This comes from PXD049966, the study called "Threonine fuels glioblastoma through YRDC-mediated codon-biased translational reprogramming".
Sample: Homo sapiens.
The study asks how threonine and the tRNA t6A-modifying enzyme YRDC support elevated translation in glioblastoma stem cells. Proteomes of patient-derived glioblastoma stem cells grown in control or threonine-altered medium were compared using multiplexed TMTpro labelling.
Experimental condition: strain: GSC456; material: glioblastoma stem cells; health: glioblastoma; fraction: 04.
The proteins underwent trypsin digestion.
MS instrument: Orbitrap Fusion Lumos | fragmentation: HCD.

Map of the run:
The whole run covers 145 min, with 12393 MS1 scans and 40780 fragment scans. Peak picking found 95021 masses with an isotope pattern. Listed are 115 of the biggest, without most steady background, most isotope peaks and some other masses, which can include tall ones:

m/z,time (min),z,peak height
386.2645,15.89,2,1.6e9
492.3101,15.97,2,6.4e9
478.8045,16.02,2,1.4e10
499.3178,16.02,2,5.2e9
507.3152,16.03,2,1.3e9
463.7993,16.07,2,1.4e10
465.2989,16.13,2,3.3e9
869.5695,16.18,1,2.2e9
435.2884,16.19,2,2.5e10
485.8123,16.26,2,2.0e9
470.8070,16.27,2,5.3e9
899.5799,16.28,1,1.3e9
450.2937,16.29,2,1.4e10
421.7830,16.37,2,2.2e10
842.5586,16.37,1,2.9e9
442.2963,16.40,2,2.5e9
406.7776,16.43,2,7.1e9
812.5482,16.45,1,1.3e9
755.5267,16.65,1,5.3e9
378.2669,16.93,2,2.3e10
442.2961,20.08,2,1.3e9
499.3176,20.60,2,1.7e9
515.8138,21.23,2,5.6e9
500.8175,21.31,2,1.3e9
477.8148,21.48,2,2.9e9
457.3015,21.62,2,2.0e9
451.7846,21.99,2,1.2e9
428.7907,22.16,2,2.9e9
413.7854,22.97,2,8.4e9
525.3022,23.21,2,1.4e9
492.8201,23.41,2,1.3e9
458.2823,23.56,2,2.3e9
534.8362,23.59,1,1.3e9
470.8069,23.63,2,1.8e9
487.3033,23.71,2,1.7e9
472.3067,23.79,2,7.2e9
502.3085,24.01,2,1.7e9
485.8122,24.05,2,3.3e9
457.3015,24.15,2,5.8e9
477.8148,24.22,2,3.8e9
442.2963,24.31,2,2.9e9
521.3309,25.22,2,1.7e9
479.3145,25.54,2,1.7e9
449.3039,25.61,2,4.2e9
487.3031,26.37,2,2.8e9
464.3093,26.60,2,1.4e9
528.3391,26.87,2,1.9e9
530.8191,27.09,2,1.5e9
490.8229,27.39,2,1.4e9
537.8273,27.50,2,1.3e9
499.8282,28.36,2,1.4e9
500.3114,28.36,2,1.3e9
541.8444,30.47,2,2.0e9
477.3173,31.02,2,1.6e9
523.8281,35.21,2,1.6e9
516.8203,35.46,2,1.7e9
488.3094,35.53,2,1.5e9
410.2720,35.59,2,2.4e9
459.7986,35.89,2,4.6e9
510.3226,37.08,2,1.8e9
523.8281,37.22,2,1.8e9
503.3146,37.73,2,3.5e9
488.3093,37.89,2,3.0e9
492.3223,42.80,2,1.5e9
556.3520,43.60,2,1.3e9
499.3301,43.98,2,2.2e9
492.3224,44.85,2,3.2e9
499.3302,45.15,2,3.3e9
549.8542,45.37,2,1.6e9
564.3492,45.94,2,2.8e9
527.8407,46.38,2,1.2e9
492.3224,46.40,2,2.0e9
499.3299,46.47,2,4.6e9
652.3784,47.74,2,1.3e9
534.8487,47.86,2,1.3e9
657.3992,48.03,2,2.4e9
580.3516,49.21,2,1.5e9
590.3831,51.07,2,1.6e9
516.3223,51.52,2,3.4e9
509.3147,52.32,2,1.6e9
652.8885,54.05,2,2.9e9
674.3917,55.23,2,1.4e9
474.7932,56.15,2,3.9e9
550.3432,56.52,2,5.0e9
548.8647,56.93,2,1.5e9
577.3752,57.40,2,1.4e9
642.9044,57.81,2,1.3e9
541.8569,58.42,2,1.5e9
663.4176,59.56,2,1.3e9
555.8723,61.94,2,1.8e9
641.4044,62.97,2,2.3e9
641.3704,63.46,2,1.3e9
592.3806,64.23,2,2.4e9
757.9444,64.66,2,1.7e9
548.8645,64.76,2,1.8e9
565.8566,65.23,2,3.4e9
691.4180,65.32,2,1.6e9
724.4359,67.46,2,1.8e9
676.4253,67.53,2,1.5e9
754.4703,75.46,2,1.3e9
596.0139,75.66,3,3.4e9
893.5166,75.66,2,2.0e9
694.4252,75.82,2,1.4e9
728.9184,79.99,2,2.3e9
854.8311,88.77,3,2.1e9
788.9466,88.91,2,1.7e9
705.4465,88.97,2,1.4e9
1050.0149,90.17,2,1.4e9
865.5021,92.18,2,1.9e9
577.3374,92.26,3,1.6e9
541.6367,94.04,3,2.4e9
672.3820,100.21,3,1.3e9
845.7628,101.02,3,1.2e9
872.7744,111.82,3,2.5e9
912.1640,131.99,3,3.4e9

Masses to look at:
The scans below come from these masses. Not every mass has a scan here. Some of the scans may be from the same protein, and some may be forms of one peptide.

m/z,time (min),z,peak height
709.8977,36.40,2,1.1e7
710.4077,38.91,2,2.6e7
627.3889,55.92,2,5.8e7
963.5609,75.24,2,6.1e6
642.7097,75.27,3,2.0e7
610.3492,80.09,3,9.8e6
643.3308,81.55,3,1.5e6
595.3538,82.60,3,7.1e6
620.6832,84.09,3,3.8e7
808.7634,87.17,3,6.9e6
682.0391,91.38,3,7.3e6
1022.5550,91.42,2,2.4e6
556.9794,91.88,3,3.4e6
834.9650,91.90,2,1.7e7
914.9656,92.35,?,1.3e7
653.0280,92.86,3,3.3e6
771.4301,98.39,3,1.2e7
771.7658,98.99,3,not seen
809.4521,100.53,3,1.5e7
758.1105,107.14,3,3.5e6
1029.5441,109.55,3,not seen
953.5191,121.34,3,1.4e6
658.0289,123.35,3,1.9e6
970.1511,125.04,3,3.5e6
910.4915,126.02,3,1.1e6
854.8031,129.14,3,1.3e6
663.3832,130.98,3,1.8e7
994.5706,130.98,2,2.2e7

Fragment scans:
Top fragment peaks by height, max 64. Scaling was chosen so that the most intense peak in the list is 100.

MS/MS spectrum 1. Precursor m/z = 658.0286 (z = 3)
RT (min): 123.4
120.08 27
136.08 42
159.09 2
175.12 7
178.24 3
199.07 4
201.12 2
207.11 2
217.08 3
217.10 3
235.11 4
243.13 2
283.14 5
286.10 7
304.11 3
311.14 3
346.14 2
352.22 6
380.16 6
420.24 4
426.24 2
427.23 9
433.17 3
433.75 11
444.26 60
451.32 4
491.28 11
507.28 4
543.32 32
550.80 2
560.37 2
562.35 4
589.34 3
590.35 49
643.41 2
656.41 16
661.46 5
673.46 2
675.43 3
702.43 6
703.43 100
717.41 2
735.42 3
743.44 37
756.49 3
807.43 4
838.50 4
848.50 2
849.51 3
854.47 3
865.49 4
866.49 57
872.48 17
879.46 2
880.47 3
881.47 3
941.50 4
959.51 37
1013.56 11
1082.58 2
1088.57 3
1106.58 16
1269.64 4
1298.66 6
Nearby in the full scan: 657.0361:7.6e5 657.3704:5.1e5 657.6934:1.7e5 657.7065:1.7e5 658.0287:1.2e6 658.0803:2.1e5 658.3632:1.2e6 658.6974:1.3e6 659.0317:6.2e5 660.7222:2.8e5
Candidates:
* [TMTpro]-DAVLYFSESLVPTAR - 0.99
Fragment annotation:
y1	175.12
y4	444.26
y5	543.32
y6	656.41
y7	743.44
y8	872.48
y9	959.51
y10	1106.58
y11	1269.64
b1	420.24
b2	491.28
b3	590.35
b4	703.43
b5	866.49
b6	1013.56
y4-H2O	426.24
y4-NH3	427.23
y8-H2O	854.47
y9-H2O	941.50
y10-H2O	1088.57
b7-H2O	1082.58
b9-H2O	1298.66
a3	562.35
a4	675.43
a5	838.50
SE-H2O internal	199.07
SL internal	201.12
FS-CO internal	207.11
SE internal	217.08
FS-H2O internal	217.10
FS internal	235.11
YF-CO internal	283.14
SES-H2O internal	286.10
SES internal	304.11
YF internal	311.14
immonium F	120.08
immonium Y	136.08

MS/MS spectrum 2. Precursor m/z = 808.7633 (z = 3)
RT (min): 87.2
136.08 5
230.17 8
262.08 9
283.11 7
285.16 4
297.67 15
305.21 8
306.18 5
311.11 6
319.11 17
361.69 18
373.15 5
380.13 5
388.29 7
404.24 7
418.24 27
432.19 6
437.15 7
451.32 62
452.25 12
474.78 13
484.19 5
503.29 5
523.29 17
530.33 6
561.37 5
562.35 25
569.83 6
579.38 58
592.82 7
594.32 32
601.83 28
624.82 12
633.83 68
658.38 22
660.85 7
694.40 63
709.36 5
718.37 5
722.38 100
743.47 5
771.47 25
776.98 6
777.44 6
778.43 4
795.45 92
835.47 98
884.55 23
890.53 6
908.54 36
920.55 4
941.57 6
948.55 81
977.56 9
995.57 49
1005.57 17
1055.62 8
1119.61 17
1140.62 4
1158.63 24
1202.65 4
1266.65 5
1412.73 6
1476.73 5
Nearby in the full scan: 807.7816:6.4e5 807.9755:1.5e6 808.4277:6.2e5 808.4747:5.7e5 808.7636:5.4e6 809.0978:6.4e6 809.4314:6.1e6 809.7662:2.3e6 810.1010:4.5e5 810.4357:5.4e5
Candidates:
* [TMTpro]-M[Oxidation]AAQIIGNM[Oxidation]YSLTDQK[TMTpro] - 0.99
Fragment annotation:
y1	451.32
y2	579.38
y3	694.40
y4	795.45
y5	908.54
y6	995.57
y7	1158.63
y10	1476.73
b1	452.25
b2	523.29
b3	594.32
b4	722.38
b5	835.47
b6	948.55
b7	1005.57
b8	1119.61
b9	1266.65
y2-H2O	561.37
y2-NH3	562.35
y4-H2O	777.44
y4-NH3	778.43
y5-H2O	890.53
y6-H2O	977.56
y7-H2O	1140.62
y10-CH4SO	1412.73
b3-CH4SO	530.33
b4-CH4SO	658.38
b5-CH4SO	771.47
b6-CH4SO	884.55
b7-CH4SO	941.57
b8-CH4SO	1055.62
b9-CH4SO	1202.65
a6	920.55
NM[Oxidation] internal	262.08
M[Oxidation]Y-CO internal	283.11
IGN internal	285.16
M[Oxidation]Y internal	311.11
GNM[Oxidation] internal	319.11
IGNM[Oxidation] internal	432.19
immonium Y	136.08
intact tag	305.21

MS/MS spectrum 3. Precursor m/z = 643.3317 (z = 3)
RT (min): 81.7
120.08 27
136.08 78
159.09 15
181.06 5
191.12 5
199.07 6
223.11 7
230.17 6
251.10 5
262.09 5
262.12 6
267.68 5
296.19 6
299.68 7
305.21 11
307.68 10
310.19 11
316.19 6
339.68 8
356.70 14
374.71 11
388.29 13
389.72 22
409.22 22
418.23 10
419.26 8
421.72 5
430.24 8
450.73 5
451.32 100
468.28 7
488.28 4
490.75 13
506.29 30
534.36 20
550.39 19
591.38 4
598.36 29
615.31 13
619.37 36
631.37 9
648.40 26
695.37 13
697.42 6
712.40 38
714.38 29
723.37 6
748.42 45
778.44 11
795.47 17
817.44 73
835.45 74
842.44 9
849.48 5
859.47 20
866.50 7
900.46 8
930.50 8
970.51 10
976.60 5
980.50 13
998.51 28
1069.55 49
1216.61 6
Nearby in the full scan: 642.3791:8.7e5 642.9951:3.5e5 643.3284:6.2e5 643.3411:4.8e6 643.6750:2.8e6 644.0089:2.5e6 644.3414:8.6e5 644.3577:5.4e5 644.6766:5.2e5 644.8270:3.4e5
Candidates:
* [TMTpro]-YM[Oxidation]VWSDEM[Oxidation]VK[TMTpro] - 0.99
Fragment annotation:
y1	451.32
y2	550.39
y3	697.42
b1	468.28
b2	615.31
b3	714.38
b4	900.46
immonium Y	136.08
immonium W	159.09
intact tag	305.21
Likely also present: [TMTpro]-NSLESYAFNM[Oxidation]K[TMTpro], charge 3, m/z 643.34; its peaks: b2 506.29, y2 598.36, b3 619.37, y3 712.40, b4 748.42, b5 835.45, y4 859.47, y5 930.50, b6 998.51, b7 1069.55, b8 1216.61

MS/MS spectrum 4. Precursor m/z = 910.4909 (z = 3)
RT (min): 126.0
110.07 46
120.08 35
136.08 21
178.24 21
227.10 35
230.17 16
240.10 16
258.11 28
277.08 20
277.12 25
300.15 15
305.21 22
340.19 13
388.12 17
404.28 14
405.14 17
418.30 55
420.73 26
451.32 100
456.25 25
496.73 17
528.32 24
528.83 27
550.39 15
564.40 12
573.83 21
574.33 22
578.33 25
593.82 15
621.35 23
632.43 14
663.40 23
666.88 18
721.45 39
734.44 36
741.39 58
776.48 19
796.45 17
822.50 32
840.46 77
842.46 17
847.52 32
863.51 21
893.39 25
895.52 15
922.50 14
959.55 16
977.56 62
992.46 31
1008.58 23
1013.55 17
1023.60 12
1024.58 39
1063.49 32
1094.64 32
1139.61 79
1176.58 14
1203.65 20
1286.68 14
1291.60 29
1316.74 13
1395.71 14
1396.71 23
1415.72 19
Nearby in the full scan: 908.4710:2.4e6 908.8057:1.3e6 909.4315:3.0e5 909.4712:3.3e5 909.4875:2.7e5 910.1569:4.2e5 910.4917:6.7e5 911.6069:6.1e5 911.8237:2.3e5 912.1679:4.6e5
Candidates:
* [TMTpro]-VASTLSNPELFEEWTGNVK[TMTpro] - 0.99
Fragment annotation:
y1	451.32
y2	550.39
y4	721.45
y5	822.50
y6	1008.58
b1	404.28
b4	663.40
b5	776.48
b6	863.51
b7	977.56
b9	1203.65
b10	1316.74
y9-NH3	1396.71
b7-H2O	959.55
PEL internal	340.19
immonium F	120.08
intact tag	305.21

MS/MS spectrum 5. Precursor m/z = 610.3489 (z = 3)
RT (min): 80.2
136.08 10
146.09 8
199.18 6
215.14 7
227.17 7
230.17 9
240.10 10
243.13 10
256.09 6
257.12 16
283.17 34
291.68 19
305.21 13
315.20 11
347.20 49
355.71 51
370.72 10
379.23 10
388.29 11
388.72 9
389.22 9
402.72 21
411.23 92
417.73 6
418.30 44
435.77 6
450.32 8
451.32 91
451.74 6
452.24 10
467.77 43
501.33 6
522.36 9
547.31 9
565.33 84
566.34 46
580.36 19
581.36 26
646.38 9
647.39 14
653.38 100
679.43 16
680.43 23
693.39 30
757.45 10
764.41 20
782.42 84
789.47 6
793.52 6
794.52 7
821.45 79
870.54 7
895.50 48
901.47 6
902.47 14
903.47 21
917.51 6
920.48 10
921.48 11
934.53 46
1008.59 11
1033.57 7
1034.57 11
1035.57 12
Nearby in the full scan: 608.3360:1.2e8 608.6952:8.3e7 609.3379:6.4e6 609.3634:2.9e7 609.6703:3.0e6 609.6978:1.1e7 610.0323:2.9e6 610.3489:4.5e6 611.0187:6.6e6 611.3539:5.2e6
Candidates:
* [TMTpro]-LM[Oxidation]QQLLESDK[TMTpro] - 0.99
Fragment annotation:
y1	451.32
y2	566.34
y3	653.38
y4	782.42
y5	895.50
y6	1008.59
b1	418.30
b2	565.33
b3	693.39
b4	821.45
b5	934.53
y4-H2O	764.41
b2-CH4SO	501.33
b4-CH4SO	757.45
b5-CH4SO	870.54
b5-NH3	917.51
LL-CO internal	199.18
LE-CO internal	215.14
LL internal	227.17
LE internal	243.13
QQ internal	257.12
intact tag	305.21

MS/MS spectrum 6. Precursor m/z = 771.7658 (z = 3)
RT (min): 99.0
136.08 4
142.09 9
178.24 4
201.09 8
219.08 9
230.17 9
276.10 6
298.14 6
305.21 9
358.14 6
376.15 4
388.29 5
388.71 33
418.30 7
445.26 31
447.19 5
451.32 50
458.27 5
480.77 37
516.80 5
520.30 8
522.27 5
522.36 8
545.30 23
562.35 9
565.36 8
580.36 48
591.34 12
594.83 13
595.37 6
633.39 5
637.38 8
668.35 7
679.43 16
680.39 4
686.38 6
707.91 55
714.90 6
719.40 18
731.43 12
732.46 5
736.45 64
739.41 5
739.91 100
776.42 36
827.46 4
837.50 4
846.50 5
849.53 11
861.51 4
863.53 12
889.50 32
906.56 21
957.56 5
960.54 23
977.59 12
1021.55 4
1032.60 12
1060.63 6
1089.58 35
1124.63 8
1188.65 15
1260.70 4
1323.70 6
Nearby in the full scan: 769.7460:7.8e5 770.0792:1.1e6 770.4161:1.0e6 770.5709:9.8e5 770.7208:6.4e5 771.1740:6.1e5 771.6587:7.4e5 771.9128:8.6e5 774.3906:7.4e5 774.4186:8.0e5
Candidates:
* [TMTpro]-SGAAQGLAEVM[Oxidation]AGLGVEK[TMTpro] via the M+1 peak - 0.99
Fragment annotation:
y1	451.32
y2	580.36
y3	679.43
y4	736.45
y5	849.53
y6	906.56
y7	977.59
y8	1124.63
b3	520.30
b4	591.34
b5	719.40
b6	776.42
b7	889.50
b8	960.54
b9	1089.58
b10	1188.65
y2-H2O	562.35
y8-CH4SO	1060.63
a7	861.51
AE internal	201.09
M[Oxidation]A internal	219.08
M[Oxidation]AG internal	276.10
EVM[Oxidation]-H2O internal	358.14
EVM[Oxidation] internal	376.15
AEVM[Oxidation] internal	447.19
intact tag	305.21

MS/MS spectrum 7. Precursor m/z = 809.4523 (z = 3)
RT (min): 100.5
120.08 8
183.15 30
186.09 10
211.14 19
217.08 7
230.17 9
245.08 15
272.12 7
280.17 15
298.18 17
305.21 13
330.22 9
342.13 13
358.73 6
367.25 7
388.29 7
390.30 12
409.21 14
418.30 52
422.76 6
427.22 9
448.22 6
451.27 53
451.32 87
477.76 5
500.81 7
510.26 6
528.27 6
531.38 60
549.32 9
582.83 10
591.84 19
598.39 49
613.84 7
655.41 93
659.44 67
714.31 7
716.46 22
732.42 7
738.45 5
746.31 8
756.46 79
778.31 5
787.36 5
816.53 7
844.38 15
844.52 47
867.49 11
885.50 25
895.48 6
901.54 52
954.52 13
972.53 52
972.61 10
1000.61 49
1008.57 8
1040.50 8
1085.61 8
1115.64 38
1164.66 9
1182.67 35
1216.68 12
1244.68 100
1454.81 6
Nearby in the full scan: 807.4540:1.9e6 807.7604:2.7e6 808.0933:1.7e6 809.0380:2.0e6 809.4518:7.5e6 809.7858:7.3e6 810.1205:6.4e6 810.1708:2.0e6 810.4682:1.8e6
Candidates:
* [TMTpro]-IIQGQGVDEPLSETGFK[TMTpro] - 0.99
Fragment annotation:
y1	451.32
y2	598.39
y3	655.41
y4	756.46
y5	885.50
y6	972.53
y7	1085.61
y8	1182.67
y8^2	591.84
b1	418.30
b2	531.38
b3	659.44
b4	716.46
b5	844.52
b6	901.54
b7	1000.61
b8	1115.64
b9	1244.68
b11	1454.81
y4-H2O	738.45
y5-H2O	867.49
y6-H2O	954.52
y6-H2O^2	477.76
y8-H2O	1164.66
y8-H2O^2	582.83
a1	390.30
a5	816.53
a7	972.61
a9	1216.68
PL-CO internal	183.15
QG internal	186.09
PL internal	211.14
SE internal	217.08
DE internal	245.08
GVD internal	272.12
PLS-H2O internal	280.17
PLS internal	298.18
DEP internal	342.13
EPLS internal	427.22
PLSET internal	528.27
immonium F	120.08
intact tag	305.21

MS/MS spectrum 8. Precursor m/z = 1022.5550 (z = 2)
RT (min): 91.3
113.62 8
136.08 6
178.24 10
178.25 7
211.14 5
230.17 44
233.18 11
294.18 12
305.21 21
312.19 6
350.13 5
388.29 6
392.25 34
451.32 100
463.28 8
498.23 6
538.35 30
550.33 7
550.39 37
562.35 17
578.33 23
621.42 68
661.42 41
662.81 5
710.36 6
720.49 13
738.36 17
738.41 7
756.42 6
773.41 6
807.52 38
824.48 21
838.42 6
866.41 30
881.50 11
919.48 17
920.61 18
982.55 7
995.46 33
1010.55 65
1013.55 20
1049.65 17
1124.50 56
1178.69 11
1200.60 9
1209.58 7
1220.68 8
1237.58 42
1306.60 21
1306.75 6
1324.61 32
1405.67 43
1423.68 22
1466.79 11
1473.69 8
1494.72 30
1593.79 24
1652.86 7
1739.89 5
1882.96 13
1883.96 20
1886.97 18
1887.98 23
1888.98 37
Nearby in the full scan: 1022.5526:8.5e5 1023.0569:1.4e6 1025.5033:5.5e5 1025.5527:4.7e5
Candidates:
* [TMTpro]-SWC[Carbamidomethyl]QEELSVAVK[TMTpro] - 0.99
Fragment annotation:
y1	451.32
y2	550.39
y3	621.42
y4	720.49
y5	807.52
y6	920.61
y7	1049.65
y8	1178.69
y9	1306.75
y10	1466.79
y11	1652.86
b1	392.25
b2	578.33
b3	738.36
b4	866.41
b5	995.46
b6	1124.50
b7	1237.58
b8	1324.61
b9	1423.68
b10	1494.72
b11	1593.79
b8-H2O	1306.60
b9-H2O	1405.67
a2	550.33
a3	710.36
a4	838.42
a7	1209.58
precursor-H2O^2	1013.55
intact tag	305.21

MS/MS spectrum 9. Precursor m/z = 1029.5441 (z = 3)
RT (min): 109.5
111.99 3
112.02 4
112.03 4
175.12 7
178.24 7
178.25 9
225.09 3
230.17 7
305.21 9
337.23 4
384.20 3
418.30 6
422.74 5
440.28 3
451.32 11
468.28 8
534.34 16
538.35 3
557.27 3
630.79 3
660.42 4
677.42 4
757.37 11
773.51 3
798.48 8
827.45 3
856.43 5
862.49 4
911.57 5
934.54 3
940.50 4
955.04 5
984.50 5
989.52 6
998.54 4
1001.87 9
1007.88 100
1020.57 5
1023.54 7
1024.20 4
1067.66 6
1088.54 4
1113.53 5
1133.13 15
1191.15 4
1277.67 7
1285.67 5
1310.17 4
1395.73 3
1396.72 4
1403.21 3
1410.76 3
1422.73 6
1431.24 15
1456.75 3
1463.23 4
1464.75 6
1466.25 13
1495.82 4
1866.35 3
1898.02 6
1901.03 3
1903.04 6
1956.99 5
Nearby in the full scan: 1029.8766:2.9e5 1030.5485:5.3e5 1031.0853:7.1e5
Candidates:
* [TMTpro]-YSSDVQEM[Oxidation]ILSSATADRIPIAVSGVR via the M+1 peak - 0.90
Fragment annotation:
y1	175.12
y8	798.48
y9	911.57
y10	1067.66
y10^2	534.34
b1	468.28
b4	757.37
b5	856.43
b6	984.50
b7	1113.53
y15-NH3	1495.82
b10-CH4SO	1422.73
a1	440.28
precursor-CH4SO^3	1007.88
precursor-NH3^3	1023.54
intact tag	305.21

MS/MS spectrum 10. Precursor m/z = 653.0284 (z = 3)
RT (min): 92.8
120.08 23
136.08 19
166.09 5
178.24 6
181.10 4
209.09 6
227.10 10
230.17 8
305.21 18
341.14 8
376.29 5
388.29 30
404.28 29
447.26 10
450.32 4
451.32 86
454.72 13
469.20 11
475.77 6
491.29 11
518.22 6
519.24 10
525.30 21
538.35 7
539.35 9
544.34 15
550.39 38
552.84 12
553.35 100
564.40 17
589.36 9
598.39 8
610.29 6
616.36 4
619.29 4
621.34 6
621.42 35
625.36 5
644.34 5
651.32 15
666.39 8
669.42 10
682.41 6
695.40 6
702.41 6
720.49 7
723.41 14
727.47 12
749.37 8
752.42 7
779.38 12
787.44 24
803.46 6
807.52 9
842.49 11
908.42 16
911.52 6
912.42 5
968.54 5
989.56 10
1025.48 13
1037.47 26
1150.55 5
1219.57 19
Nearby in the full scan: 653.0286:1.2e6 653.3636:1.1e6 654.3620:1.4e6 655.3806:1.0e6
Relative to scan 8, the neutral mass is about 87.03 Da lighter. Shared peaks include scan 8's y1, y2, y3, y4 and y5. Moved by the same mass: that scan's b2 to 491.29 (b1 here), b3 to 651.32 (b2 here), b4 to 779.38 (b3 here), b5 to 908.42 (b4 here), b6 to 1037.47 (b5 here).
Candidates:
* [TMTpro]-WC[Carbamidomethyl]QEELSVAVK[TMTpro] - 0.99
Fragment annotation:
y1	451.32
y2	550.39
y3	621.42
y4	720.49
y5	807.52
b1	491.29
b2	651.32
b3	779.38
b4	908.42
b5	1037.47
b6	1150.55
b7-H2O	1219.57
intact tag	305.21

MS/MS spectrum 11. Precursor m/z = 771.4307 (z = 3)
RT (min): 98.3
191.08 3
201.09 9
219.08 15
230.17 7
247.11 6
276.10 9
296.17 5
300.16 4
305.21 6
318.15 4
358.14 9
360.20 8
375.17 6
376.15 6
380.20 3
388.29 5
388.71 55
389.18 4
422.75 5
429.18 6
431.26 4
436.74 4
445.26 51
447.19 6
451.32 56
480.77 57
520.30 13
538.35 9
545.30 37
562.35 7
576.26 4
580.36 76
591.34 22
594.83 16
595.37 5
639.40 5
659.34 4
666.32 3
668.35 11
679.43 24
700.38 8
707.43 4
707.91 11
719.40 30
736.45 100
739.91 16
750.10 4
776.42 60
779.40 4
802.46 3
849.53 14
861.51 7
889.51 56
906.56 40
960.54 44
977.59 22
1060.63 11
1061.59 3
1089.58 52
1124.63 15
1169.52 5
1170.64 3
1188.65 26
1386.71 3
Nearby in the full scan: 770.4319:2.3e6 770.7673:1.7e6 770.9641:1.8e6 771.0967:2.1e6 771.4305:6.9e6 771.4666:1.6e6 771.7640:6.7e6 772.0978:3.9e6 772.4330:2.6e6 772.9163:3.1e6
Candidates:
* [TMTpro]-SGAAQGLAEVM[Oxidation]AGLGVEK[TMTpro] - 0.99
Fragment annotation:
y1	451.32
y2	580.36
y3	679.43
y4	736.45
y5	849.53
y6	906.56
y7	977.59
y8	1124.63
b3	520.30
b4	591.34
b5	719.40
b6	776.42
b7	889.51
b8	960.54
b9	1089.58
b10	1188.65
y2-H2O	562.35
y8-CH4SO	1060.63
b2-H2O	431.26
b10-H2O	1170.64
a7	861.51
a9	1061.59
precursor-CH4SO^3	750.10
M[Oxidation]A-CO internal	191.08
AE internal	201.09
M[Oxidation]A internal	219.08
VM[Oxidation] internal	247.11
M[Oxidation]AG internal	276.10
AEV internal	300.16
VM[Oxidation]A internal	318.15
EVM[Oxidation]-H2O internal	358.14
VM[Oxidation]AG internal	375.17
EVM[Oxidation] internal	376.15
M[Oxidation]AGL internal	389.18
AEVM[Oxidation] internal	447.19
intact tag	305.21

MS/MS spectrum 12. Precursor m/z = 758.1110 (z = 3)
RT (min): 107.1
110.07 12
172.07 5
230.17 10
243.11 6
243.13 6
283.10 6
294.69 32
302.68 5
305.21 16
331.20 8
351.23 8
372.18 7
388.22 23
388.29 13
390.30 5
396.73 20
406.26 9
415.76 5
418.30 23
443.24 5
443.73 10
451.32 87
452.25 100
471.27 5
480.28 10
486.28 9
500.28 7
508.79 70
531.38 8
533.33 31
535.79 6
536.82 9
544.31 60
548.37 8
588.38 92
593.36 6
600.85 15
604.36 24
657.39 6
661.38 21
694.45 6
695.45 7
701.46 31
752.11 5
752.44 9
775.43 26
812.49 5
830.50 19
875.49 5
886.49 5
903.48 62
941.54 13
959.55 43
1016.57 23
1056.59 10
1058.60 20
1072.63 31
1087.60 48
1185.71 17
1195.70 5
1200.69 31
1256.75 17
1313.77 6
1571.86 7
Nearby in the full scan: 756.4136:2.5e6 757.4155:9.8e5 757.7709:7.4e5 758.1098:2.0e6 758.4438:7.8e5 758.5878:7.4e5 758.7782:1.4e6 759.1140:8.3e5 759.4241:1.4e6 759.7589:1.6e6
Candidates:
* [TMTpro]-LDAGNQLALIEELHK[TMTpro] - 0.99
Fragment annotation:
y1	451.32
y2	588.38
y2^2	294.69
y3	701.46
y3^2	351.23
y4	830.50
y4^2	415.76
y5	959.55
y5^2	480.28
y6	1072.63
y6^2	536.82
y7	1185.71
y7^2	593.36
y8	1256.75
b1	418.30
b2	533.33
b3	604.36
b4	661.38
b5	775.43
b6	903.48
b7	1016.57
b8	1087.60
b9	1200.69
b10	1313.77
b12	1571.86
y4-H2O	812.49
y5-H2O	941.54
y5-H2O^2	471.27
a1	390.30
a6	875.49
precursor-H2O^3	752.11
precursor-NH3^3	752.44
GN internal	172.07
NQ internal	243.11
IE internal	243.13
IEE internal	372.18
immonium H	110.07
intact tag	305.21

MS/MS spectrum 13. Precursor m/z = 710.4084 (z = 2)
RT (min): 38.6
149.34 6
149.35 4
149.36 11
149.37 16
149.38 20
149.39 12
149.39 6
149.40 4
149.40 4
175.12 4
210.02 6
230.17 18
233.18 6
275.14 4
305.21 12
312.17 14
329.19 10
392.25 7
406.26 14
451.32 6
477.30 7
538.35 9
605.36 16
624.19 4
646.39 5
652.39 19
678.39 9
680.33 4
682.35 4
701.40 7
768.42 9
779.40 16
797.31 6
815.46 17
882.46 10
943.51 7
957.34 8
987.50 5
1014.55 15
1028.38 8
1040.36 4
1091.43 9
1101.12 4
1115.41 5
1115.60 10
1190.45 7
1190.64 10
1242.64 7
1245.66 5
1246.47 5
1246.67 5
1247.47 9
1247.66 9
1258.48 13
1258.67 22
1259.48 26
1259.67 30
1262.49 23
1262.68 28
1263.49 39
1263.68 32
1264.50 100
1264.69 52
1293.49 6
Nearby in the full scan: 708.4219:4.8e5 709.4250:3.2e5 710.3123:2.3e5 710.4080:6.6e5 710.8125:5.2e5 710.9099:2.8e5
Candidates:
* [TMTpro]-TAQYNSK[TMTpro] - 0.99
Fragment annotation:
y1	451.32
y2	538.35
y3	652.39
y4	815.46
y5	943.51
y6	1014.55
b1	406.26
b2	477.30
b3	605.36
b4	768.42
b5	882.46
precursor-H2O^2	701.40
intact tag	305.21

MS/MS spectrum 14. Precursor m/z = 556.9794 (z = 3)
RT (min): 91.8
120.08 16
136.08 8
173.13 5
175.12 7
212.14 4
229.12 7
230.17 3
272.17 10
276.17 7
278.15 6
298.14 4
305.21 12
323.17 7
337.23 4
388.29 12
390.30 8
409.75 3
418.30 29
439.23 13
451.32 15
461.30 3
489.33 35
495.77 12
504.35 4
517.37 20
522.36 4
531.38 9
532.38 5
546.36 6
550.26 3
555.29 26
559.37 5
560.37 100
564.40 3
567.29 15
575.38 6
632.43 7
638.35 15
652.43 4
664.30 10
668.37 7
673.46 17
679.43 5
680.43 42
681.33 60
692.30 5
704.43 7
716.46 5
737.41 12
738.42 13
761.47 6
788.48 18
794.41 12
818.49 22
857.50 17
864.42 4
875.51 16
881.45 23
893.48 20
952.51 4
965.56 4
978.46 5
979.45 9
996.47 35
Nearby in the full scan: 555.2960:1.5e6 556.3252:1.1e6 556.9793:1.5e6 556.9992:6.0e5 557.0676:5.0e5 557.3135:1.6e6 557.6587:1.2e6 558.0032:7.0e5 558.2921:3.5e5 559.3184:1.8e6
Candidates:
* [TMTpro]-IAAIDSLNQYTR - 0.99
Fragment annotation:
y1	175.12
y2	276.17
y3	439.23
y4	567.29
y5	681.33
y6	794.41
y7	881.45
y8	996.47
y9^2	555.29
b1	418.30
b2	489.33
b3	560.37
b4	673.46
b5	788.48
b6	875.51
y4-NH3	550.26
y5-NH3	664.30
y7-NH3	864.42
y8-H2O	978.46
y8-NH3	979.45
b6-H2O	857.50
a1	390.30
a3	532.38
ID internal	229.12
immonium Y	136.08
intact tag	305.21

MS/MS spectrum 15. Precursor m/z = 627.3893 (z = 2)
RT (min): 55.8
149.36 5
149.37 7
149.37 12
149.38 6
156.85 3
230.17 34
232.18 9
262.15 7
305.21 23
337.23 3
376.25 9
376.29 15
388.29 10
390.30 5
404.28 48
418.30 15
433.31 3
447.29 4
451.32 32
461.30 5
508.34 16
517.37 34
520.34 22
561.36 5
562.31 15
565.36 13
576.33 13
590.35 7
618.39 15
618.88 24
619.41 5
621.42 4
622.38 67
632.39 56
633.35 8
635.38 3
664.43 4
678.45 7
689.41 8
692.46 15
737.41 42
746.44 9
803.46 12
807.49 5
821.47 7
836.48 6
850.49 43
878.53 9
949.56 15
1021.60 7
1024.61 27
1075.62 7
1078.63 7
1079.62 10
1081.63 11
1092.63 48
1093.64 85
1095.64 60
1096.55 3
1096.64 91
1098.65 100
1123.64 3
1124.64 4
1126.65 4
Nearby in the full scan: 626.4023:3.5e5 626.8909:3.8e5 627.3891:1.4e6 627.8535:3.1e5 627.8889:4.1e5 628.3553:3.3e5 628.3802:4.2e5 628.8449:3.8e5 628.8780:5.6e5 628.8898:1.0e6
Candidates:
* [TMTpro]-AADALGK[TMTpro] - 0.90
Fragment annotation:
y1	451.32
y2	508.34
y3	621.42
y4	692.46
y5	807.49
y6	878.53
b1	376.25
b2	447.29
b3	562.31
b4	633.35
b5	746.44
b6	803.46
y1-H2O	433.31
precursor-H2O^2	618.39
precursor-NH3^2	618.88
intact tag	305.21

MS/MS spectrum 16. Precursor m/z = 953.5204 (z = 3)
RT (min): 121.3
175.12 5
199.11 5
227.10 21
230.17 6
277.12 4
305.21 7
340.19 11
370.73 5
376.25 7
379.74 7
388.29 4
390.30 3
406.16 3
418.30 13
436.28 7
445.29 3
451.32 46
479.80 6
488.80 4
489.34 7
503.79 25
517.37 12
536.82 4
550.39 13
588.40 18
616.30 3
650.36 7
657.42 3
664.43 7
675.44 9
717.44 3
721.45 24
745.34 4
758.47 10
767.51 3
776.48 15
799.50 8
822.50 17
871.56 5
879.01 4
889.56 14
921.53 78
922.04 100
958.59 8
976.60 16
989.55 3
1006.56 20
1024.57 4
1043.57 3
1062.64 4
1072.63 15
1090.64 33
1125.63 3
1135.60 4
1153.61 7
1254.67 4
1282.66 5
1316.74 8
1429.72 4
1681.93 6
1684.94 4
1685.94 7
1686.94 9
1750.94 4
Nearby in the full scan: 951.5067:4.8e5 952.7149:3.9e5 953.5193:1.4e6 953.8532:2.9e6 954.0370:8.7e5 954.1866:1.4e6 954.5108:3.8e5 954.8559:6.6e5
Relative to scan 4, the neutral mass is about 129.09 Da heavier. The peaks in common include that scan's y1, y2, y4 and y5.
Candidates:
* [TMTpro]-IVASTLSNPELFEEW[Oxidation]TGNVK[TMTpro] - 0.90
Fragment annotation:
y1	451.32
y2	550.39
y3	664.43
y4	721.45
y5	822.50
y6	1024.57
y7	1153.61
y8	1282.66
y9	1429.72
b1	418.30
b2	517.37
b3	588.40
b4	675.44
b5	776.48
b6	889.56
b7	976.60
b8	1090.64
b10	1316.74
y6-H2O	1006.56
y6-H2O^2	503.79
y7-H2O	1135.60
b4-H2O	657.42
b5-H2O	758.47
b6-H2O	871.56
b7-H2O	958.59
b8-H2O	1072.63
a1	390.30
a8	1062.64
PE-CO internal	199.11
PE internal	227.10
FE internal	277.12
PEL internal	340.19
FEE internal	406.16
PELFE internal	616.30
PELFEE internal	745.34
intact tag	305.21

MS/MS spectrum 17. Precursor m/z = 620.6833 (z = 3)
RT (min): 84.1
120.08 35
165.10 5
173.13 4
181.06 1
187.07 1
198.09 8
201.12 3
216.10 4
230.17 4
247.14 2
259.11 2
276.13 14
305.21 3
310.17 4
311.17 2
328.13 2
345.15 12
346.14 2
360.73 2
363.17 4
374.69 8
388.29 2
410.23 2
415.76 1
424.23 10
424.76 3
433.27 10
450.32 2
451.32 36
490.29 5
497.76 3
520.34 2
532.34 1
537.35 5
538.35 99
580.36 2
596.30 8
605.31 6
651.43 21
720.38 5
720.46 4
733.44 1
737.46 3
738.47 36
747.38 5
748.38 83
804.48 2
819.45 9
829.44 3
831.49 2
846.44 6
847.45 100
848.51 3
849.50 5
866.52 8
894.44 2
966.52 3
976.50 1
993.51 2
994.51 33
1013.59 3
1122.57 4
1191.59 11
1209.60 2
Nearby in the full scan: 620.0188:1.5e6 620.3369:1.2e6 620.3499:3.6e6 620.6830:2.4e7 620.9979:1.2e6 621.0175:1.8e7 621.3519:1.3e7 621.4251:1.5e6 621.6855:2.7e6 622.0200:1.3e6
Candidates:
* [TMTpro]-QGEEVFQSLSK[TMTpro] - 0.99
Fragment annotation:
y1	451.32
y2	538.35
y3	651.43
y4	738.47
y5	866.52
y6	1013.59
b1	433.27
b2	490.29
b4	748.38
b5	847.45
b6	994.51
b7	1122.57
b8	1209.60
y2-H2O	520.34
y4-H2O	720.46
y4-H2O^2	360.73
y5-H2O	848.51
y5-NH3	849.50
y5-H2O^2	424.76
b5-H2O	829.44
b6-H2O	976.50
b8-H2O	1191.59
a4	720.38
a5	819.45
a6	966.52
SL-CO internal	173.13
GE internal	187.07
QS-H2O internal	198.09
SL internal	201.12
QS internal	216.10
VF internal	247.14
FQ internal	276.13
FQS-H2O internal	345.15
FQS internal	363.17
immonium F	120.08
intact tag	305.21

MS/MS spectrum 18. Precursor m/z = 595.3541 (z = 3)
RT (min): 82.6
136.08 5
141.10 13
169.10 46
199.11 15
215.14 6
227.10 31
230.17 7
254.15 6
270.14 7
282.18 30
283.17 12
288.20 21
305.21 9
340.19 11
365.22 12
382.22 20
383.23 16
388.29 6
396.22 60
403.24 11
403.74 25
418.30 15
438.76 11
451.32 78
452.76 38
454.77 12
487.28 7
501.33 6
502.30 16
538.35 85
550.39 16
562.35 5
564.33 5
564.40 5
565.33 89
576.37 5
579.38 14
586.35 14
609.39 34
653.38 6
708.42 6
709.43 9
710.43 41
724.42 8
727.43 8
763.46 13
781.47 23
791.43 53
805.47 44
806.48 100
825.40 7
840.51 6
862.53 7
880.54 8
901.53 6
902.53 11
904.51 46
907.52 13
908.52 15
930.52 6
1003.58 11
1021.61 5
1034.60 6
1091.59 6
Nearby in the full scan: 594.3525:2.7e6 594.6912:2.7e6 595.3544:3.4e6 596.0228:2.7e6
Candidates:
* [TMTpro]-LM[Oxidation]PEIVATASK[TMTpro] - 0.99
Fragment annotation:
y1	451.32
y2	538.35
y3	609.39
y4	710.43
y5	781.47
y6	880.54
b1	418.30
b2	565.33
b4	791.43
b5	904.51
b6	1003.58
y5-H2O	763.46
y6-H2O	862.53
b2-CH4SO	501.33
b4-CH4SO	727.43
b5-CH4SO	840.51
PEI internal	340.19
intact tag	305.21

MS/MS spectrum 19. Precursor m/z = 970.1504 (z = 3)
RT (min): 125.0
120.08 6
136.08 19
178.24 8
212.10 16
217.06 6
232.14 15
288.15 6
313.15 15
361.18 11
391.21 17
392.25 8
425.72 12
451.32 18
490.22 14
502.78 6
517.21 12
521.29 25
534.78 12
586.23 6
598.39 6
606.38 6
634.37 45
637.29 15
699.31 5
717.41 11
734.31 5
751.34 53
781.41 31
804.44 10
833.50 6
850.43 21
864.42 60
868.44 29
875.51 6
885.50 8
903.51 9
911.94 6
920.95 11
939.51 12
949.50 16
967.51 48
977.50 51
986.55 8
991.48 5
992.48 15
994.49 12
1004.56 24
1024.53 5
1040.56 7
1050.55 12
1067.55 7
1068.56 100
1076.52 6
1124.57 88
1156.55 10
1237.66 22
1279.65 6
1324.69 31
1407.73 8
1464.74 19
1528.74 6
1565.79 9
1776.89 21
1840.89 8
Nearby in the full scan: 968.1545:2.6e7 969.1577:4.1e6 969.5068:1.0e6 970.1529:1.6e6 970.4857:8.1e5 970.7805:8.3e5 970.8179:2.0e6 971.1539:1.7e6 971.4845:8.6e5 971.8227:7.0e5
Candidates:
* [TMTpro]-SELM[Oxidation]SVTPNTGM[Oxidation]SLFIINFEEGR - 0.99
Fragment annotation:
y2	232.14
y3	361.18
y4	490.22
y5	637.29
y6	751.34
y7	864.42
y8	977.50
y9	1124.57
y10	1237.66
y11	1324.69
y13	1528.74
y16	1840.89
y16^2	920.95
b1	392.25
b2	521.29
b3	634.37
b4	781.41
b5	868.44
b6	967.51
b7	1068.56
b9	1279.65
y6-NH3	734.31
y12-CH4SO	1407.73
y13-CH4SO	1464.74
y14-CH4SO	1565.79
y16-CH4SO	1776.89
y16-H2O^2	911.94
b4-CH4SO	717.41
b5-CH4SO	804.44
b5-H2O	850.43
b6-CH4SO	903.51
b6-H2O	949.50
b7-CH4SO	1004.56
b7-H2O	1050.55
a3	606.38
a6	939.51
a7	1040.56
PN internal	212.10
SVT internal	288.15
TPN internal	313.15
PNTGM[Oxidation] internal	517.21
immonium F	120.08

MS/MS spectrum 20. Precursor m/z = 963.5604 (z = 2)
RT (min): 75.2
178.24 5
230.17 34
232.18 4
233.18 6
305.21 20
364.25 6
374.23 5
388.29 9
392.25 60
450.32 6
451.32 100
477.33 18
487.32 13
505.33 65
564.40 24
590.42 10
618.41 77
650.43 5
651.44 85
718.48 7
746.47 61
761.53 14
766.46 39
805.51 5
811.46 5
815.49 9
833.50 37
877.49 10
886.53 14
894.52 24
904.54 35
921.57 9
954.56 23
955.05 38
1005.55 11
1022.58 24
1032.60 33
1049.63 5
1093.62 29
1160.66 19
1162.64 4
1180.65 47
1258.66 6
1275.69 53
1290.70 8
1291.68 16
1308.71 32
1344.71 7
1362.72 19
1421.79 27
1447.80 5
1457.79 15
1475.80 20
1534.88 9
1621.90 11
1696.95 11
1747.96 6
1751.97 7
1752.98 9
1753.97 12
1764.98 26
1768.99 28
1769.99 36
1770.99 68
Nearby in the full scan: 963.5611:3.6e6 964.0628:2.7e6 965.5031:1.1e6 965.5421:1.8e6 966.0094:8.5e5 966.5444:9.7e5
Candidates:
* [TMTpro]-SIIQSAQQDSIK[TMTpro] - 0.99
Fragment annotation:
y1	451.32
y2	564.40
y3	651.44
y4	766.46
y5	894.52
y6	1022.58
y7	1093.62
y8	1180.65
y9	1308.71
y10	1421.79
y11	1534.88
b1	392.25
b2	505.33
b3	618.41
b4	746.47
b5	833.50
b6	904.54
b7	1032.60
b8	1160.66
b9	1275.69
b10	1362.72
b11	1475.80
y5-NH3	877.49
y6-NH3	1005.55
y8-H2O	1162.64
y9-H2O	1290.70
y9-NH3	1291.68
b2-H2O	487.32
b5-H2O	815.49
b6-H2O	886.53
b9-NH3	1258.66
b10-H2O	1344.71
b11-H2O	1457.79
a1	364.25
a2	477.33
a3	590.42
a4	718.48
a5	805.51
a11	1447.80
precursor-H2O^2	954.56
precursor-NH3^2	955.05
intact tag	305.21

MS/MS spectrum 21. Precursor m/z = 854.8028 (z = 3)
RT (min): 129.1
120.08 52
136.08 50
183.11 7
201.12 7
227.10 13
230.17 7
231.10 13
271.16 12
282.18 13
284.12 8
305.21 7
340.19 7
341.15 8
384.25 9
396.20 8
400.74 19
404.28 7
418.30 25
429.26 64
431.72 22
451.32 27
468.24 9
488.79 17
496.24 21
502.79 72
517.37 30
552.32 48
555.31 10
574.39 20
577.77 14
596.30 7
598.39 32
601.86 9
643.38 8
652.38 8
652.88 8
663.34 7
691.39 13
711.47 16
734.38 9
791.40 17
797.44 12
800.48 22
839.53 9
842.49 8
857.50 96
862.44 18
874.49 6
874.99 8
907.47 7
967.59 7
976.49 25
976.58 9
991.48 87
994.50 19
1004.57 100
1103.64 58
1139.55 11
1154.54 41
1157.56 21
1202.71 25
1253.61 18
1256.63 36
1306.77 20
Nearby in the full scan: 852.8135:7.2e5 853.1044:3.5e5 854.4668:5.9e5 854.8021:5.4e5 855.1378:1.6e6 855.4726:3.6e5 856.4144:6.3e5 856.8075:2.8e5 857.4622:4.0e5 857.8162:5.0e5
Candidates:
* [TMTpro]-VATDSESYVPELQQLFK[TMTpro] - 0.99
Fragment annotation:
y1	451.32
y2	598.39
y3	711.47
y4	839.53
y5	967.59
y8	1306.77
b1	404.28
b4	691.39
b6	907.47
b7	994.50
b8	1157.56
b9	1256.63
b7-H2O	976.49
b8-H2O	1139.55
PEL internal	340.19
PELQ internal	468.24
PELQQ internal	596.30
immonium F	120.08
immonium Y	136.08
intact tag	305.21

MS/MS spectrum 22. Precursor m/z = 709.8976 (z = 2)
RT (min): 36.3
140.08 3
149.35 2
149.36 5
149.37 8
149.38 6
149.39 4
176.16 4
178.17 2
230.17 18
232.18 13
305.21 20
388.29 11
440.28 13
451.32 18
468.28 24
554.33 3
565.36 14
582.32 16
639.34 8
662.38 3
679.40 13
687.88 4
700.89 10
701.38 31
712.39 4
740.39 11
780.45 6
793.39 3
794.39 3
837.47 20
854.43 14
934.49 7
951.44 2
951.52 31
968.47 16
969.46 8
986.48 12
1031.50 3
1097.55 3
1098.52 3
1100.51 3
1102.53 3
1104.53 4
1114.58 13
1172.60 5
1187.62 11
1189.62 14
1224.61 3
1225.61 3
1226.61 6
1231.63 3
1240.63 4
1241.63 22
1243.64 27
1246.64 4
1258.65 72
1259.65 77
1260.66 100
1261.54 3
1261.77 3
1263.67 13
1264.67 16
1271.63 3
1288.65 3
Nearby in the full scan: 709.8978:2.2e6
Candidates:
* [TMTpro]-YNGTNNK[TMTpro] - 0.99
Fragment annotation:
y1	451.32
y2	565.36
y3	679.40
y4	780.45
y5	837.47
y6	951.52
b1	468.28
b2	582.32
b3	639.34
b4	740.39
b5	854.43
b6	968.47
y3-NH3	662.38
y6-NH3	934.49
b6-NH3	951.44
a1	440.28
a2	554.33
a4	712.39
precursor-H2O^2	700.89
precursor-NH3^2	701.38
intact tag	305.21

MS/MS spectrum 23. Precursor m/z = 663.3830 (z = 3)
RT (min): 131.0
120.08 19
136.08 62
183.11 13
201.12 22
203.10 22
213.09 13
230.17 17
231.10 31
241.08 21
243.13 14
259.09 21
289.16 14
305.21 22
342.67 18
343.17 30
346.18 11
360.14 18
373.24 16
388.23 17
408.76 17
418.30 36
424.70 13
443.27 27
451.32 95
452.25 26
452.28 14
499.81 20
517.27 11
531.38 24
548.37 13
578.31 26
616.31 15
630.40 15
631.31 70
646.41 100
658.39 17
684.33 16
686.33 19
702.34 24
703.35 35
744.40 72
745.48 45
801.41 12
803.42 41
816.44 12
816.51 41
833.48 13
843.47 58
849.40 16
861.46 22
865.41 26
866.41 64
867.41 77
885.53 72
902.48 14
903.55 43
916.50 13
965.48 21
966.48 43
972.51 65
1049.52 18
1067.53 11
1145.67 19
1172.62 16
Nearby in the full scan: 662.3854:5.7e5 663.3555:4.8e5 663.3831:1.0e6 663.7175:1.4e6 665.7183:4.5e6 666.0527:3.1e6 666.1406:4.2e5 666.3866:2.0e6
Candidates:
* [TMTpro]-ILDVASLEVLNEVNR - 0.99
Fragment annotation:
y2	289.16
y3	388.23
y4	517.27
y5	631.31
y6	744.40
y7	843.47
y8	972.51
y10	1172.62
b1	418.30
b2	531.38
b3	646.41
b4	745.48
b5	816.51
b6	903.55
b8	1145.67
b6-H2O	885.53
intact tag	305.21

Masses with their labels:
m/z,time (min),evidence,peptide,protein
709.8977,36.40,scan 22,[TMTpro]-YNGTNNK[TMTpro],GOT1
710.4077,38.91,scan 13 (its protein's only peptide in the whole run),[TMTpro]-TAQYNSK[TMTpro],SEMA5A (or a close relative) (rests on one peptide)
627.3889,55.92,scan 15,[TMTpro]-AADALGK[TMTpro],GCN1
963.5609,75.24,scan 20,[TMTpro]-SIIQSAQQDSIK[TMTpro],GCN1
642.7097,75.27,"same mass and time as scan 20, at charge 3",[TMTpro]-SIIQSAQQDSIK[TMTpro],GCN1
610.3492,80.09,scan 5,[TMTpro]-LM[Oxidation]QQLLESDK[TMTpro],GCN1
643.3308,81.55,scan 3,[TMTpro]-YM[Oxidation]VWSDEM[Oxidation]VK[TMTpro],POFUT1
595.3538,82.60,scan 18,[TMTpro]-LM[Oxidation]PEIVATASK[TMTpro],GCN1
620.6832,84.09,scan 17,[TMTpro]-QGEEVFQSLSK[TMTpro],GCN1
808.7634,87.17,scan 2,[TMTpro]-M[Oxidation]AAQIIGNM[Oxidation]YSLTDQK[TMTpro],GCN1
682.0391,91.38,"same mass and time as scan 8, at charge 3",[TMTpro]-SWC[Carbamidomethyl]QEELSVAVK[TMTpro],GCN1
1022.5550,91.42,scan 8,[TMTpro]-SWC[Carbamidomethyl]QEELSVAVK[TMTpro],GCN1
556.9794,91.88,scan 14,[TMTpro]-IAAIDSLNQYTR,KYAT3
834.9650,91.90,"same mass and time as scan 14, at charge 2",[TMTpro]-IAAIDSLNQYTR,KYAT3
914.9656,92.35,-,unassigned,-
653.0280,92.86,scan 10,[TMTpro]-WC[Carbamidomethyl]QEELSVAVK[TMTpro],GCN1
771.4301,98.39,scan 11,[TMTpro]-SGAAQGLAEVM[Oxidation]AGLGVEK[TMTpro],GCN1
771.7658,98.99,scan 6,[TMTpro]-SGAAQGLAEVM[Oxidation]AGLGVEK[TMTpro] via the M+1 peak,GCN1
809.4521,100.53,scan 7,[TMTpro]-IIQGQGVDEPLSETGFK[TMTpro],TIGAR
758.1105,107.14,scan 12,[TMTpro]-LDAGNQLALIEELHK[TMTpro],GCN1
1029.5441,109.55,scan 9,[TMTpro]-YSSDVQEM[Oxidation]ILSSATADRIPIAVSGVR via the M+1 peak,GCN1
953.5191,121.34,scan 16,[TMTpro]-IVASTLSNPELFEEW[Oxidation]TGNVK[TMTpro],GOT1
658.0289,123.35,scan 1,[TMTpro]-DAVLYFSESLVPTAR,GCN1
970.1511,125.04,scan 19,[TMTpro]-SELM[Oxidation]SVTPNTGM[Oxidation]SLFIINFEEGR,TIGAR
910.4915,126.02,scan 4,[TMTpro]-VASTLSNPELFEEWTGNVK[TMTpro],GOT1
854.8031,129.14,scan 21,[TMTpro]-VATDSESYVPELQQLFK[TMTpro],POFUT1
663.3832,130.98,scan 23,[TMTpro]-ILDVASLEVLNEVNR,GCN1
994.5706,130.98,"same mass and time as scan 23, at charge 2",[TMTpro]-ILDVASLEVLNEVNR,GCN1

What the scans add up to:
- Scans 1, 2, 5, 6, 8, 9, 10, 11, 12, 15, 17, 18, 20 and 23: 13 peptides of Stalled ribosome sensor GCN1 (GCN1, Q92616). These scans cover residues 777-788, 937-948, 1381-1390, 1634-1649, 1714-1731, 1735-1745, 1997-2011, 2223-2237, 2367-2373, 2505-2530 and 2624-2649 of its 2671 residues.
- Scans 3 and 21: 2 peptides of GDP-fucose protein O-fucosyltransferase 1 (POFUT1, Q9H488). These scans cover residues 211-220 and 308-324 of its 388 residues.
- Scans 4, 16 and 22: 3 peptides of Aspartate aminotransferase, cytoplasmic (GOT1, P17174). These scans cover residues 124-130 and 306-325 of its 413 residues.
- Scans 7 and 19: 2 peptides of Fructose-2,6-bisphosphatase TIGAR (TIGAR, Q9NQ88). These scans cover residues 21-37 and 224-246 of its 270 residues.